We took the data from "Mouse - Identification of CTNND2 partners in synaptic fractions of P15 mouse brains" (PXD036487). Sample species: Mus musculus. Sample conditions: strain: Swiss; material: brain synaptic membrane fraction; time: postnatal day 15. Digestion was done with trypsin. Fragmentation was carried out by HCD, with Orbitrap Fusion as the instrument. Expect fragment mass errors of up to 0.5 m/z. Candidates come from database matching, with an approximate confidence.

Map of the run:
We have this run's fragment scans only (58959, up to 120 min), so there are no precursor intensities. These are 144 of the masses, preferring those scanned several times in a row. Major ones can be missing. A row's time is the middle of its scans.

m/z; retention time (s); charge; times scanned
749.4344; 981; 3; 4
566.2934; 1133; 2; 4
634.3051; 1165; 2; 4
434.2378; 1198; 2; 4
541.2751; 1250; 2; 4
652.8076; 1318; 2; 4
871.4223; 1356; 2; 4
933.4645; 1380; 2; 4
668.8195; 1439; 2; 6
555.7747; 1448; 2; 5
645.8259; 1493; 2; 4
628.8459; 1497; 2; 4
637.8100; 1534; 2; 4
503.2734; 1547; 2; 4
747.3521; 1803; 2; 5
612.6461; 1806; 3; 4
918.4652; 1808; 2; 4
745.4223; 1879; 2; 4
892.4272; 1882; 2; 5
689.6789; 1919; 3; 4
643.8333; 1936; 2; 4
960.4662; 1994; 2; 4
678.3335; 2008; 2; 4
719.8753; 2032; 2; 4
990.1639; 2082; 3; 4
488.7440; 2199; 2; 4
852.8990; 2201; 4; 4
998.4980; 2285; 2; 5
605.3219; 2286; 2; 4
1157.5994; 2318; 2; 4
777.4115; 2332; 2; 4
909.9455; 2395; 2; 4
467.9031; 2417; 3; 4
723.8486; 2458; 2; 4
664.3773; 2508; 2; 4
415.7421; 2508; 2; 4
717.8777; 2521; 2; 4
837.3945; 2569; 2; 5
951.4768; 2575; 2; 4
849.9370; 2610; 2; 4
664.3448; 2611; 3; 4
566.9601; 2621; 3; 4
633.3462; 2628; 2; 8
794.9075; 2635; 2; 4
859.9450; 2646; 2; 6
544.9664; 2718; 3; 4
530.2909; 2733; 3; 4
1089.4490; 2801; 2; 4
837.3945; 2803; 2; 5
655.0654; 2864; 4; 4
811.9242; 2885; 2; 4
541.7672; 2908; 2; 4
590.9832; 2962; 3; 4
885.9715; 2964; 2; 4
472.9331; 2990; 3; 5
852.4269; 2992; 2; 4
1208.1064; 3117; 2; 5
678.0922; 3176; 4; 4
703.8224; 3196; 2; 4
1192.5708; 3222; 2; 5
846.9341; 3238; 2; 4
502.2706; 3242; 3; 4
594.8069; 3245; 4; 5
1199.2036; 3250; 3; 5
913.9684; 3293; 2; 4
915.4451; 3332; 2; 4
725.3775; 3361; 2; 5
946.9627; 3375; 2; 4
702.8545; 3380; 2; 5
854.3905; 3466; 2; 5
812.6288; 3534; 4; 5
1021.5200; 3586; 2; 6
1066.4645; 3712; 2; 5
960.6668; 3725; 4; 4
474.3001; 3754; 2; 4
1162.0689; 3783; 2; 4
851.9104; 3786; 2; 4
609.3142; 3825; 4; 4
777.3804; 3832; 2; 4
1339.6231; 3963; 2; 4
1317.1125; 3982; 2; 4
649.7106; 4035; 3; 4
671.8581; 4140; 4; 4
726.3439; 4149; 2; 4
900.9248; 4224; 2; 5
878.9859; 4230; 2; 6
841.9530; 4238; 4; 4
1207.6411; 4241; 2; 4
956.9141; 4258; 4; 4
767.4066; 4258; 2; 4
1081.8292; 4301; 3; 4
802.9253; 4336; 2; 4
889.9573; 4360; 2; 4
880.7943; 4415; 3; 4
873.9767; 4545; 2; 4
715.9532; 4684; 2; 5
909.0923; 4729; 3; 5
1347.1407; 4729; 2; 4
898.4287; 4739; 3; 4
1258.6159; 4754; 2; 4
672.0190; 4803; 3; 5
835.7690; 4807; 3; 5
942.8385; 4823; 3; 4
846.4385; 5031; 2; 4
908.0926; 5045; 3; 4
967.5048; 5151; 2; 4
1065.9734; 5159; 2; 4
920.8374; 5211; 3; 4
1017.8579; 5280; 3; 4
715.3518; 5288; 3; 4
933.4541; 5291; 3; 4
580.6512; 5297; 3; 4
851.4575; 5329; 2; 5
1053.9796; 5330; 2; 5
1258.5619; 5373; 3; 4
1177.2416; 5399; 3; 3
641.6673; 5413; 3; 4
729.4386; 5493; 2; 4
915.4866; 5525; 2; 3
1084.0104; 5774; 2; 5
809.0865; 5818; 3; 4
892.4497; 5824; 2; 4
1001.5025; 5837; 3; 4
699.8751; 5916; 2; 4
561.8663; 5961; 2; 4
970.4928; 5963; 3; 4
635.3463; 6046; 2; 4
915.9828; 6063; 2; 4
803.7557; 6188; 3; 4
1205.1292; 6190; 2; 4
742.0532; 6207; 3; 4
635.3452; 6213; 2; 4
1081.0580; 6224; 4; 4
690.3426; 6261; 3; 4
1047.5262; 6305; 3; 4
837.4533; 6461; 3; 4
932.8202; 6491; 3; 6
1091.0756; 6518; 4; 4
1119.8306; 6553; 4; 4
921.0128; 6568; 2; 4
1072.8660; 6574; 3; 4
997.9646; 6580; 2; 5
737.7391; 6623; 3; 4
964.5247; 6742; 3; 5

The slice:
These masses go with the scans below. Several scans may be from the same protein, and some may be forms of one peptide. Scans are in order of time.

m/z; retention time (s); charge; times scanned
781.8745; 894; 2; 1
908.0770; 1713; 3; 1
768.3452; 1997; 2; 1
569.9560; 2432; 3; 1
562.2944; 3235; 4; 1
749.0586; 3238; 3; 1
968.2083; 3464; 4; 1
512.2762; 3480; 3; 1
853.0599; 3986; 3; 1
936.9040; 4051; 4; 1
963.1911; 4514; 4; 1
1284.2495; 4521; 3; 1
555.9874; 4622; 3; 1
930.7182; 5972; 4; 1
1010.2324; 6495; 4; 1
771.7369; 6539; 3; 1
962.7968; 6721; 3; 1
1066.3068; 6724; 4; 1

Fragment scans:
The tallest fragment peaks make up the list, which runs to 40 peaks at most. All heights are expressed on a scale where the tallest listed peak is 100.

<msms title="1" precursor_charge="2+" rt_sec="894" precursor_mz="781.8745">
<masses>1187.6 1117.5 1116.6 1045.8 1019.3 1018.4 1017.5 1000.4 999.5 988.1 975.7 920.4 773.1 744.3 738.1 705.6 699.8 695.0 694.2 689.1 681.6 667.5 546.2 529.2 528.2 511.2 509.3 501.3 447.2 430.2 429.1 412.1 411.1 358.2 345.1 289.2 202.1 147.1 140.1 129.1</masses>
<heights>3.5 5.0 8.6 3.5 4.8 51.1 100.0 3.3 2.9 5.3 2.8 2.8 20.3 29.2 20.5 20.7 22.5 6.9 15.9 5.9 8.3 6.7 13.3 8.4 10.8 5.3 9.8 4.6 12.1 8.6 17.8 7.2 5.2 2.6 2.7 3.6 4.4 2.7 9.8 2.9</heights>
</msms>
Ion assignments:
* 1017.5 = y9
* 1018.4 = y9 isotope
* 773.1 = parent-H2O 2+
* 429.1 = b5-H2O
* 546.2 = b6
* 447.2 = b5
* 528.2 = b6-H2O
* 509.3 = y9 2+
* 1116.6 = y10
* 681.6 = y13 2+
* 1117.5 = y10 isotope
* 202.1 = b2
* 289.2 = b3
* 1187.6 = y11
* 1000.4 = y9-NH3
* 129.1 = y1-H2O
* 999.5 = y9-H2O
* 920.4 = y8
* 147.1 = y1
* 358.2 = b4-H2O
Best match: SNSSAVPSDSQAREK
Assignment confidence: 0.99
Source protein: a variant or close relative of Single-stranded DNA-binding protein 3 (Ssbp3, Q9D032)

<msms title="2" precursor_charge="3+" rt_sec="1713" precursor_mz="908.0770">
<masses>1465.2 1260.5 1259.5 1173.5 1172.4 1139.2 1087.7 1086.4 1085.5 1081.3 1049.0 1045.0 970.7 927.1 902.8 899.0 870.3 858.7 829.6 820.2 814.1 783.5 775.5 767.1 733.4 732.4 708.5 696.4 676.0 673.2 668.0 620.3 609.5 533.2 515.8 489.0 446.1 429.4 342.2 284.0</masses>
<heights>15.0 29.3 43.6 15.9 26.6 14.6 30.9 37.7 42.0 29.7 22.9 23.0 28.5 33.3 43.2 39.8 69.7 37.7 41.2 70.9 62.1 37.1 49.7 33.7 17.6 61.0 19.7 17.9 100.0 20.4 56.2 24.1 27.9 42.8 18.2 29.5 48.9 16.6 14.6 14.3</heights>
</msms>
Ion assignments:
* 676.0 = b13 2+
* 870.3 = y8
* 732.4 = b14 2+
* 775.5 = b15 2+
* 446.1 = y4
* 1259.5 = y12
* 533.2 = y5
* 1085.5 = y10
* 783.5 = y7
* 927.1 = b18 2+
* 489.0 = b4
* 1260.5 = y12 isotope
* 970.7 = b19 2+
* 1172.4 = y11
* 1049.0 = y21 2+
* 696.4 = y6
* 1173.5 = y11 isotope
* 1139.2 = b22 2+
Best match: RSNMHFTSSSTGGLSSSQSSYSPSSR
Assignment confidence: 0.90
Source protein: E3 ubiquitin-protein ligase KCMF1 (Kcmf1, Q80UY2)

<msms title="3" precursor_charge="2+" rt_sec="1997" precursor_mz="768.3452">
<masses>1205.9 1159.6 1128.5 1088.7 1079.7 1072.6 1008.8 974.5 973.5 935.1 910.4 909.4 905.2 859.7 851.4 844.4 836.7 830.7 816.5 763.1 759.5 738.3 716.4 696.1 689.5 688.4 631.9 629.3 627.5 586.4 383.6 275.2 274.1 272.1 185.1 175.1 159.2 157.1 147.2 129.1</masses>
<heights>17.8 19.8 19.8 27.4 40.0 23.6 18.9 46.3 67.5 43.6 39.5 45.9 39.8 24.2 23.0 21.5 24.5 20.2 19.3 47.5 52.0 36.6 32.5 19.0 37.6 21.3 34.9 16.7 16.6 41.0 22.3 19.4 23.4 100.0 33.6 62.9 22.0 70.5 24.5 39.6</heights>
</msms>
Ion assignments:
* 157.1 = y1-H2O
* 973.5 = y7
* 175.1 = y1
* 759.5 = parent-H2O 2+
* 974.5 = y7 isotope
* 586.4 = y4
* 689.5 = y11 2+
* 631.9 = y10 2+
* 1072.6 = y8
* 274.1 = b3
* 844.4 = y6
* 1159.6 = y9
Best match: SADCSVEEEPWKR
Assignment confidence: 0.99
Source protein: Excitatory amino acid transporter 2 (Slc1a2, P43006)

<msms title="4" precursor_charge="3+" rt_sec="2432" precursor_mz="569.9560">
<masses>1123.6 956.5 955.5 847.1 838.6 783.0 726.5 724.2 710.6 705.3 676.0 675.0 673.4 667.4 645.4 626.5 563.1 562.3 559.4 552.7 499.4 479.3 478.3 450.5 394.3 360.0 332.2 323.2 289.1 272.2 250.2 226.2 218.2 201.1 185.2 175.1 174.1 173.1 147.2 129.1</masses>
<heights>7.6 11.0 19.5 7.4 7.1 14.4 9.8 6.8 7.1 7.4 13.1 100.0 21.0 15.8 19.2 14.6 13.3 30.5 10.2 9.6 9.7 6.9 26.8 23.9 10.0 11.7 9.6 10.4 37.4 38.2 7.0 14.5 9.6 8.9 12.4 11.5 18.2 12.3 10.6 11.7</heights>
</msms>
Ion assignments:
* 675.0 = y15 2+
* 289.1 = b2
* 562.3 = y12 2+
* 478.3 = y10 2+
* 450.5 = y15 3+
* 955.5 = y10
* 645.4 = y6
* 174.1 = b1
* 626.5 = y14 2+
* 360.0 = b3
* 129.1 = y1-H2O
* 956.5 = y10 isotope
* 147.2 = y1
* 323.2 = y6 2+
* 394.3 = y8 2+
* 332.2 = a3
* 1123.6 = y12
* 710.6 = y16 2+
Best match: (+42.01)-MDAPGAPAPAAAPSSARK
Assignment confidence: 0.99
Source protein: Rho-related GTP-binding protein RhoF (Rhof, Q8BYP3)

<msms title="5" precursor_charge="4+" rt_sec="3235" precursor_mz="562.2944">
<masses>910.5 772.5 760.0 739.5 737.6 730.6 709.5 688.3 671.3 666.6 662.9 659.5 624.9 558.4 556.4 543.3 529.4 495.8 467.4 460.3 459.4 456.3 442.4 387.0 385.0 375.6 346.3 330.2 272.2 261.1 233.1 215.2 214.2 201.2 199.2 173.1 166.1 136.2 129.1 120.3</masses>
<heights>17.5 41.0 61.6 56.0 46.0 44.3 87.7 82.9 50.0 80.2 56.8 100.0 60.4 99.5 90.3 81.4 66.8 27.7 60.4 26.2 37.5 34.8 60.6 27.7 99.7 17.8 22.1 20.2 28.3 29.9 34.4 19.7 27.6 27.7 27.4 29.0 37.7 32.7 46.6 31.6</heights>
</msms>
Ion assignments:
* 385.0 = y8 2+ or y3
* 543.3 = y5
* 624.9 = b10 2+
* 467.4 = b7 2+
* 739.5 = b12 2+
* 671.3 = y7
* 456.3 = y4
* 136.2 = immonium Y
* 120.3 = immonium F
* 272.2 = y2
Best match: FRESIYHIMATQPGASALPR as its M+1 isotope
Assignment confidence: 0.90
Other candidates: MEEEIRQQSDEVLTVIKAK (0.05)
Source protein: Pleckstrin homology domain-containing family D member 1 (Plekhd1, B2RPU2)

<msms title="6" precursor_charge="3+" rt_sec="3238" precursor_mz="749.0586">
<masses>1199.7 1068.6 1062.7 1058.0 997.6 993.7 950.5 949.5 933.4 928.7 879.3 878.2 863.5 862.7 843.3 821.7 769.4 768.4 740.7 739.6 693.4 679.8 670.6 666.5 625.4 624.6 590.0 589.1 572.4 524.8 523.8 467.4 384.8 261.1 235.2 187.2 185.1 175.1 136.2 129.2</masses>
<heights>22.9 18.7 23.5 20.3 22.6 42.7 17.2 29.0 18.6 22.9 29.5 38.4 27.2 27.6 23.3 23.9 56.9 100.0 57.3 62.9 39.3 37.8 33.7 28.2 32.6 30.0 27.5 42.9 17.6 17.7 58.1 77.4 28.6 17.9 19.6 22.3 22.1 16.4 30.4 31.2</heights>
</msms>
Ion assignments:
* 768.4 = y8
* 467.4 = b7 2+
* 739.6 = b12 2+
* 523.8 = b8 2+
* 769.4 = y8 isotope
* 589.1 = b9 2+
* 136.2 = immonium Y
* 624.6 = b10 2+
* 384.8 = y8 2+
* 666.5 = b11-H2O 2+
* 843.3 = b15-H2O 2+ or b15-NH3 2+
* 1199.7 = y12
* 997.6 = y10
* 1068.6 = y11
* 933.4 = b7
* 261.1 = b4 2+
* 175.1 = y1
Best match: FRESIYHIMATQPGASALPR
Assignment confidence: 0.90
Source protein: Pleckstrin homology domain-containing family D member 1 (Plekhd1, B2RPU2)

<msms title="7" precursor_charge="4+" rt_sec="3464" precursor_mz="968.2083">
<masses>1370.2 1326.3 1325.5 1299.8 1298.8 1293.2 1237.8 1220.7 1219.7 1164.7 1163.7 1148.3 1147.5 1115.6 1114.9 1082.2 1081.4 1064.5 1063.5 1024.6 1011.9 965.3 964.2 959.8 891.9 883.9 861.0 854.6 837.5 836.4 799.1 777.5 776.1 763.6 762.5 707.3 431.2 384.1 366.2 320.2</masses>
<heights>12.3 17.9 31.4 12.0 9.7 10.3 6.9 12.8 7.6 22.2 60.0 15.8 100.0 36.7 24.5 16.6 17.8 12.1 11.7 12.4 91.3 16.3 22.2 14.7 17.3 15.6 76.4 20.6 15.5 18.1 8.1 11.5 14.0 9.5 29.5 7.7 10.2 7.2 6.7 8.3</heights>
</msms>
Ion assignments:
* 1147.5 = y33 3+
* 1011.9 = y28 3+
* 1163.7 = y21 2+
* 1325.5 = y24 2+
* 1114.9 = y20 2+ or y32 3+
* 883.9 = y24 3+
* 776.1 = y21 3+
* 1299.8 = y12
* 431.2 = b4
* 384.1 = y7 2+
Best match: MGNQPPGGVPGTQPLLPNSMDPTRQQGHPNMGGSMQR
Assignment confidence: 0.90
Source protein: Single-stranded DNA-binding protein 3 (Ssbp3, Q9D032)

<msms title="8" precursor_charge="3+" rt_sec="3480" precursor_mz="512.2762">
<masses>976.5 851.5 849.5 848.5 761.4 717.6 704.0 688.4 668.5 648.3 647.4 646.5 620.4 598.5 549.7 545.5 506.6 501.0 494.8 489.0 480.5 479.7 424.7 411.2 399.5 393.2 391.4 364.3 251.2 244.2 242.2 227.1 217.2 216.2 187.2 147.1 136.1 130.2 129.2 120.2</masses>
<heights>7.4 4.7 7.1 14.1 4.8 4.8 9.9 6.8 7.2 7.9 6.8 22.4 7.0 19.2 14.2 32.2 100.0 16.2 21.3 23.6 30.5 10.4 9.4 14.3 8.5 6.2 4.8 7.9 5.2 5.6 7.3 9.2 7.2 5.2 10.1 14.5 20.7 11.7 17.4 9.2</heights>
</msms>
Ion assignments:
* 506.6 = parent-H2O 3+
* 545.5 = y9 2+
* 489.0 = y8 2+
* 646.5 = y11 2+
* 129.2 = y1-H2O
* 147.1 = y1
* 848.5 = y7
* 479.7 = y8-H2O 2+
* 704.0 = y12 2+
* 424.7 = y7 2+
* 227.1 = b2-NH3
* 648.3 = y5
* 976.5 = y8
* 242.2 = y2-H2O
* 849.5 = y7 isotope
* 244.2 = b2
* 216.2 = a2
* 391.4 = y3
* 761.4 = y6
Best match: QDTTIQSLKEMLK
Assignment confidence: 0.99
Source protein: Myomegalin (Pde4dip, Q80YT7)

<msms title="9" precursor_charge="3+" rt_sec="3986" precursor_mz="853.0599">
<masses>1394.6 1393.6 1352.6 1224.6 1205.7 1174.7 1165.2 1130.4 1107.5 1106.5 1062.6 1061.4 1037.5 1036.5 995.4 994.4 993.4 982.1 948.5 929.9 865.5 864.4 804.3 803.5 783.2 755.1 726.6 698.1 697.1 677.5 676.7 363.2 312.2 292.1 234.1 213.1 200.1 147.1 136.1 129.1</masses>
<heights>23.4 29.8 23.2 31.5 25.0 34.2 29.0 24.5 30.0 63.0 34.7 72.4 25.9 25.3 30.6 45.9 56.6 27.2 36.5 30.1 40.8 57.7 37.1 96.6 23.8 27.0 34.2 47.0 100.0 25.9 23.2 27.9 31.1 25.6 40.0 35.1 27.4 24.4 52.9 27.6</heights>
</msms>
Ion assignments:
* 1061.4 = b9
* 1106.5 = y10
* 864.4 = y8
* 993.4 = y9
* 136.1 = immonium Y
* 994.4 = y9 isotope
* 865.5 = y8 isotope
* 948.5 = b8
* 1062.6 = b9 isotope
* 726.6 = b12 2+
* 1224.6 = b10
* 1107.5 = y10 isotope
* 129.1 = y1-H2O
* 200.1 = y2-H2O
* 1205.7 = y11
* 147.1 = y1
* 783.2 = b13 2+
* 1352.6 = b11
* 676.7 = b11 2+
Best match: SRESETEELYQVIEGQNDTMAK
Assignment confidence: 0.90
Source protein: Myomegalin (Pde4dip, Q80YT7)

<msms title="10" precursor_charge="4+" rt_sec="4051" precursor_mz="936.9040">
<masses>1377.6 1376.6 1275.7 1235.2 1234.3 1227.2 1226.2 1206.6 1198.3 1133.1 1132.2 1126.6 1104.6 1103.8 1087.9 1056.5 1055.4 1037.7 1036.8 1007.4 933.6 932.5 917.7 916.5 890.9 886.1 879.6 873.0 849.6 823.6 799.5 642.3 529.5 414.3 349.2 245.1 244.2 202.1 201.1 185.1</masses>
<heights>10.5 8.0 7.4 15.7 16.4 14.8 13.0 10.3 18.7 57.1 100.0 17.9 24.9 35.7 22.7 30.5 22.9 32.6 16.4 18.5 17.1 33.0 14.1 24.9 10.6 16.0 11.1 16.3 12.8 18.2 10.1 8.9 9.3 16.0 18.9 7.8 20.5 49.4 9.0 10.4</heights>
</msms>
Ion assignments:
* 1132.2 = y35 3+
* 202.1 = b2
* 1103.8 = y22 2+
* 1037.7 = y20-H2O 2+
* 916.5 = y18 2+
* 244.2 = y2
* 349.2 = b3
* 414.3 = y4
* 1226.2 = y25 2+
* 1377.6 = a15
* 185.1 = b2-NH3
* 529.5 = y5
* 642.3 = y6
* 1376.6 = y28 2+
Best match: SNFPMGPGSDGPM(+15.99)GGMGGMEPHHMNGSLGSGDIDGLPK as its M+3 isotope
Assignment confidence: 0.35
Other candidates: SNFPMGPGSDGPMGGM(+15.99)GGMEPHHMNGSLGSGDIDGLPK as its M+3 isotope (0.30); SNFPM(+15.99)GPGSDGPMGGMGGMEPHHMNGSLGSGDIDGLPK as its M+3 isotope (0.15); SNFPMGPGSDGPMGGMGGM(+15.99)EPHHMNGSLGSGDIDGLPK as its M+3 isotope (0.05)
Source protein: Single-stranded DNA-binding protein 3 (Ssbp3, Q9D032)

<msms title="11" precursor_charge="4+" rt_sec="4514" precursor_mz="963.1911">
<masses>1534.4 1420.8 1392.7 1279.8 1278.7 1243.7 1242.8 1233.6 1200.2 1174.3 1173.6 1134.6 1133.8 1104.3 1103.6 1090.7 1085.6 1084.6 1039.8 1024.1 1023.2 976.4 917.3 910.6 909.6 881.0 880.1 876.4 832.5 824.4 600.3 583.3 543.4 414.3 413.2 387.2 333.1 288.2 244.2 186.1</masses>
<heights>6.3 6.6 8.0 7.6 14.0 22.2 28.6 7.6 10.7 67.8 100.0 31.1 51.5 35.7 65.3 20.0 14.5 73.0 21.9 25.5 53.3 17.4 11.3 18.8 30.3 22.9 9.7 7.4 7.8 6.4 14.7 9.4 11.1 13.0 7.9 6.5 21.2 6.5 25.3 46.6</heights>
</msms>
Ion assignments:
* 1173.6 = y35 3+
* 1084.6 = y32 3+
* 1103.6 = y33 3+
* 1023.2 = y30 3+
* 1133.8 = y22 2+
* 186.1 = b2
* 909.6 = y18 2+
* 1242.8 = y24 2+
* 244.2 = y2
* 1039.8 = y20 2+
* 333.1 = b3
* 976.4 = y10
* 600.3 = b6
* 414.3 = y4
* 543.4 = b5
* 583.3 = b6-NH3
* 413.2 = b4-NH3
* 832.5 = y8
* 1233.6 = y13
* 1420.8 = y28 2+
Best match: ANFPLGPSPEGPMASMSTMEPHHVNGSLGSGDMDGLPK
Assignment confidence: 0.90
Source protein: a variant or close relative of Single-stranded DNA-binding protein 3 (Ssbp3, Q9D032)

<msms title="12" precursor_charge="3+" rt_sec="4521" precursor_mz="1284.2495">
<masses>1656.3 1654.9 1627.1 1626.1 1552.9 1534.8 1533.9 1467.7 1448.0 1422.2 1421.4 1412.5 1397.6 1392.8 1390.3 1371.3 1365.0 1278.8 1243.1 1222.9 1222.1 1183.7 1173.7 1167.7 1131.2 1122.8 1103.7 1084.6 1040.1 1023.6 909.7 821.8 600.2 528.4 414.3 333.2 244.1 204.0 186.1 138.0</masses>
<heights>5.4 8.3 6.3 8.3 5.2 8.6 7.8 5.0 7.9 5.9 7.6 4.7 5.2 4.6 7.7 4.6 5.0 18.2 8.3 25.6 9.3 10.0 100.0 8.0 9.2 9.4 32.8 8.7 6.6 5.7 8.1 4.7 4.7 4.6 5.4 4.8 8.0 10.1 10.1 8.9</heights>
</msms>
Compared with scan 11, this peptide measures about 0.99 Da heavier. Shared peaks include that scan's b3, b6, y2, y4, y20 2+, y32 3+, y33 3+ and y35 3+.
Ion assignments:
* 1173.7 = y35 3+
* 1103.7 = y33 3+
* 1222.9 = y36 3+
* 1278.8 = y25 2+
* 186.1 = b2
* 1084.6 = y32 3+
* 1626.1 = y32 2+
* 1243.1 = y24 2+ or b24-H2O 2+
* 1654.9 = y33 2+
* 244.1 = y2
* 1421.4 = y28 2+
* 1040.1 = y20 2+
* 414.3 = y4
* 333.2 = b3
* 600.2 = b6
* 1392.8 = y27 2+
Best match: ANFPLGPSPEGPMASMSTMEPHHVN(+0.98)GSLGSGDMDGLPK
Assignment confidence: 0.60
Source protein: a variant or close relative of Single-stranded DNA-binding protein 3 (Ssbp3, Q9D032), if the peptide is right

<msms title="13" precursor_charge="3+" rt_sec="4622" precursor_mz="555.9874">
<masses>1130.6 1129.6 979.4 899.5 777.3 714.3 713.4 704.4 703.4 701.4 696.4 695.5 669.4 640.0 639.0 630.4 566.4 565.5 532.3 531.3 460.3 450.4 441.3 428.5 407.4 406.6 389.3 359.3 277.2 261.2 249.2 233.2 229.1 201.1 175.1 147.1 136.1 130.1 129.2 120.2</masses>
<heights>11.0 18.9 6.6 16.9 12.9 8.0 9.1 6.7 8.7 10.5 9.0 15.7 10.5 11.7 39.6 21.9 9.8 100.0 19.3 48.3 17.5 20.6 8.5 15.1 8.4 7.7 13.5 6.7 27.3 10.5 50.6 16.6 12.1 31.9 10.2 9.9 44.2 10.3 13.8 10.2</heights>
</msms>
Ion assignments:
* 565.5 = y10 2+
* 249.2 = a2
* 531.3 = b9 2+
* 136.1 = immonium Y
* 639.0 = y11 2+
* 277.2 = b2
* 1129.6 = y10
* 695.5 = y12 2+
* 129.2 = y1-H2O
* 1130.6 = y10 isotope
* 120.2 = immonium F
* 147.1 = y1
* 703.4 = y6
Best match: YLLFPSLEVKELSK
Assignment confidence: 0.90
Source protein: Protein SERAC1 (Serac1, Q3U213)

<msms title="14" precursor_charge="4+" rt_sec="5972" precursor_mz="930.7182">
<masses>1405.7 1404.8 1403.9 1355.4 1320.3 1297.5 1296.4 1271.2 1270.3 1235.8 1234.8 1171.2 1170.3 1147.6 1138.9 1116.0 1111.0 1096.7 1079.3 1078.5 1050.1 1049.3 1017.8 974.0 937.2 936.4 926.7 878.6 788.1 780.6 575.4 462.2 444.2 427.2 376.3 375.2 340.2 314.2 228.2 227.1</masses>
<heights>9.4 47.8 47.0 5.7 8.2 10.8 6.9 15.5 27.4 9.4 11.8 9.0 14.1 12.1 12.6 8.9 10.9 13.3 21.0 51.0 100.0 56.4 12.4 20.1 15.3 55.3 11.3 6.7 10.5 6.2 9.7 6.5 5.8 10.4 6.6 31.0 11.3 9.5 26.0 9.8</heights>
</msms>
Ion assignments:
* 1049.3 = y30 3+
* 936.4 = y27 3+
* 1078.5 = y31 3+
* 1403.9 = y27 2+
* 375.2 = b3
* 1270.3 = y24 2+
* 228.2 = b2
* 974.0 = y28 3+
* 1170.3 = y22 2+
* 1096.7 = y21 2+ or b20 2+
* 1234.8 = y23 2+
* 575.4 = b5
* 1116.0 = y32 3+ or b21-H2O 2+
* 376.3 = b3 isotope
* 780.6 = y22 3+
* 444.2 = y9-H2O 2+
* 1355.4 = y26 2+
Best match: LNFLSPELPAVAEFSTNETMGHSADRLAAAFAVSR
Assignment confidence: 0.90
Source protein: Trifunctional enzyme subunit beta, mitochondrial (Hadhb, Q99JY0)

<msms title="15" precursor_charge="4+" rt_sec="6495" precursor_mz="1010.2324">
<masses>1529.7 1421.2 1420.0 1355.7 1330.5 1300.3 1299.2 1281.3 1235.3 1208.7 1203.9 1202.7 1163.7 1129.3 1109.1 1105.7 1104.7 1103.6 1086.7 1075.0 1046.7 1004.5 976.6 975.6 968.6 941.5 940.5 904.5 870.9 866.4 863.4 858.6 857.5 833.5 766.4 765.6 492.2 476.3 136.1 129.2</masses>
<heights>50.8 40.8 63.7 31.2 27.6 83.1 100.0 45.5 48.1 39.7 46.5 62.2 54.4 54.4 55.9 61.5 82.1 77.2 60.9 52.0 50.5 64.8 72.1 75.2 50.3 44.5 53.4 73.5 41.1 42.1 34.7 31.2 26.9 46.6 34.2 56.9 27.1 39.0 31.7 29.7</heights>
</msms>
Ion assignments: -
Best match: unidentified

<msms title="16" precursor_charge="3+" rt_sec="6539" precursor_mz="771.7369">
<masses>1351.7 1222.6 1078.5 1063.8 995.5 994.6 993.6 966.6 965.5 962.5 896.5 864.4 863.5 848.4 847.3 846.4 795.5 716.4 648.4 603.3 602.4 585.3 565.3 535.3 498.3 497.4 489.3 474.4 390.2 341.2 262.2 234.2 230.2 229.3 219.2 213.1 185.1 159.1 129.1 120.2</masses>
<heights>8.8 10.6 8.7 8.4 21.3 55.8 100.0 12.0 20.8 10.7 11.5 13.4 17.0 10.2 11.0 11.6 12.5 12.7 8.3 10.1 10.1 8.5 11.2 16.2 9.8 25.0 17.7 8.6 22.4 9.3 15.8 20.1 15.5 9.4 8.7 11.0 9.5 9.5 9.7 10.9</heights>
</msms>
Ion assignments:
* 993.6 = y9
* 994.6 = y9 isotope
* 497.4 = y9 2+
* 390.2 = b3
* 234.2 = a2
* 489.3 = b4
* 863.5 = b7
* 535.3 = y5
* 262.2 = b2
* 716.4 = b6
* 795.5 = y7
* 846.4 = b7-NH3
* 896.5 = y8
* 120.2 = immonium F
* 1222.6 = y11
* 602.4 = b5
* 129.1 = y1-H2O
* 1351.7 = y12
* 585.3 = b5-NH3
* 648.4 = y6
Best match: NFQVLNFVETQPTFIGSMIK
Assignment confidence: 0.99
Source protein: Protein SERAC1 (Serac1, Q3U213)

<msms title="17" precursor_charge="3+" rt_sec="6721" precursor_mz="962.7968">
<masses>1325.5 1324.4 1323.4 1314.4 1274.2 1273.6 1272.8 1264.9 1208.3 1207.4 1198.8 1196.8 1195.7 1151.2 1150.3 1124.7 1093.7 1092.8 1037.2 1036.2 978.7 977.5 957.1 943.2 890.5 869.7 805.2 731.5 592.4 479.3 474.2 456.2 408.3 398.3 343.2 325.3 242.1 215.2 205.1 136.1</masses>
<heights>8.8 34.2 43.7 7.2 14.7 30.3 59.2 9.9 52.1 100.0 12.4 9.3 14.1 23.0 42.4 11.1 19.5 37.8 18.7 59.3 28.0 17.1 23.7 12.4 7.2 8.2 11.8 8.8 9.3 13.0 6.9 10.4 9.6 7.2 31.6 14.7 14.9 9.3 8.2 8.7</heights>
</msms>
Ion assignments:
* 1207.4 = y21 2+
* 1036.2 = y18 2+
* 1272.8 = y22 2+
* 1323.4 = y23 2+
* 1150.3 = y20 2+
* 1092.8 = y19 2+
* 343.2 = b4
* 978.7 = y17 2+
* 957.1 = parent-H2O 3+
* 977.5 = y9
* 242.1 = b3
* 1195.7 = y11
* 479.3 = y4
* 943.2 = y16 2+
* 805.2 = y14 2+ or y21 3+
* 1124.7 = y10
* 456.2 = b5-H2O
* 408.3 = y3
* 1196.8 = y11 isotope
* 592.4 = y5
* 731.5 = y13 2+
* 205.1 = y3 2+
* 869.7 = y15 2+
* 890.5 = y8
* 474.2 = b5
Best match: AGLTMNDIDAFEFHEAFSGQILANFK
Assignment confidence: 0.99
Source protein: Trifunctional enzyme subunit beta, mitochondrial (Hadhb, Q99JY0)

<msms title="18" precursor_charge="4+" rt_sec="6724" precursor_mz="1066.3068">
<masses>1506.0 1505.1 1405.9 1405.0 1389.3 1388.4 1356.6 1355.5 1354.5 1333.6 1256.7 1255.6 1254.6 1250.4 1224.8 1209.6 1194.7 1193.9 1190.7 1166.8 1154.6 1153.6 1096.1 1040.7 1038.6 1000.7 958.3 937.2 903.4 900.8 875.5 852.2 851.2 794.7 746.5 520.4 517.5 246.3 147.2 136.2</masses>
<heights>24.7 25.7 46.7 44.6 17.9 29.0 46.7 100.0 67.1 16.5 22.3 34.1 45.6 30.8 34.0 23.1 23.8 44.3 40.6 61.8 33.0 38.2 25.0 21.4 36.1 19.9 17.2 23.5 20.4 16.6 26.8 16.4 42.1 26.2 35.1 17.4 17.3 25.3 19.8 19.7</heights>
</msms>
Ion assignments: -
Best match: not identified

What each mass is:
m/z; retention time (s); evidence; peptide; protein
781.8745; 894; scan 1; SNSSAVPSDSQAREK; a variant or close relative of Ssbp3
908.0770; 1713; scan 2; RSNMHFTSSSTGGLSSSQSSYSPSSR; Kcmf1
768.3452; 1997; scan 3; SADCSVEEEPWKR; Slc1a2
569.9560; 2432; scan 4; (+42.01)-MDAPGAPAPAAAPSSARK; Rhof
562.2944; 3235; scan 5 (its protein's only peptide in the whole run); FRESIYHIMATQPGASALPR as its M+1 isotope; Plekhd1 (rests on one peptide)
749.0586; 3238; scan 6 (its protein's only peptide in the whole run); FRESIYHIMATQPGASALPR; Plekhd1 (rests on one peptide)
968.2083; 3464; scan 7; MGNQPPGGVPGTQPLLPNSMDPTRQQGHPNMGGSMQR; Ssbp3
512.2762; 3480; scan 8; QDTTIQSLKEMLK; Pde4dip
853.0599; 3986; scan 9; SRESETEELYQVIEGQNDTMAK; Pde4dip
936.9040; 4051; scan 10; SNFPMGPGSDGPM(+15.99)GGMGGMEPHHMNGSLGSGDIDGLPK as its M+3 isotope (site uncertain); Ssbp3
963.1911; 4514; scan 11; ANFPLGPSPEGPMASMSTMEPHHVNGSLGSGDMDGLPK; a variant or close relative of Ssbp3
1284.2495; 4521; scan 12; ANFPLGPSPEGPMASMSTMEPHHVN(+0.98)GSLGSGDMDGLPK (uncertain); a variant or close relative of Ssbp3, if the peptide is right
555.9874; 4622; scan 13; YLLFPSLEVKELSK; Serac1
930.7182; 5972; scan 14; LNFLSPELPAVAEFSTNETMGHSADRLAAAFAVSR; Hadhb
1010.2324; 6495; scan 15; unknown; -
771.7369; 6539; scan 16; NFQVLNFVETQPTFIGSMIK; Serac1
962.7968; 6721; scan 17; AGLTMNDIDAFEFHEAFSGQILANFK; Hadhb
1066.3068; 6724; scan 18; unknown; -

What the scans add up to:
- Scans 1, 7, 10 and 11: 4 peptides of Single-stranded DNA-binding protein 3 (Ssbp3, Q9D032) or of its close relatives. Scan 12 may belong here too.
- Scans 8 and 9: 2 peptides of Myomegalin (Pde4dip, Q80YT7). These scans cover residues 279-313 of its 2224 residues.
- Scans 13 and 16: 2 peptides of Protein SERAC1 (Serac1, Q3U213). These scans cover residues 548-561 and 581-600 of its 654 residues.
- Scans 14 and 17: 2 peptides of Trifunctional enzyme subunit beta, mitochondrial (Hadhb, Q99JY0). These scans cover residues 205-239 and 367-392 of its 475 residues.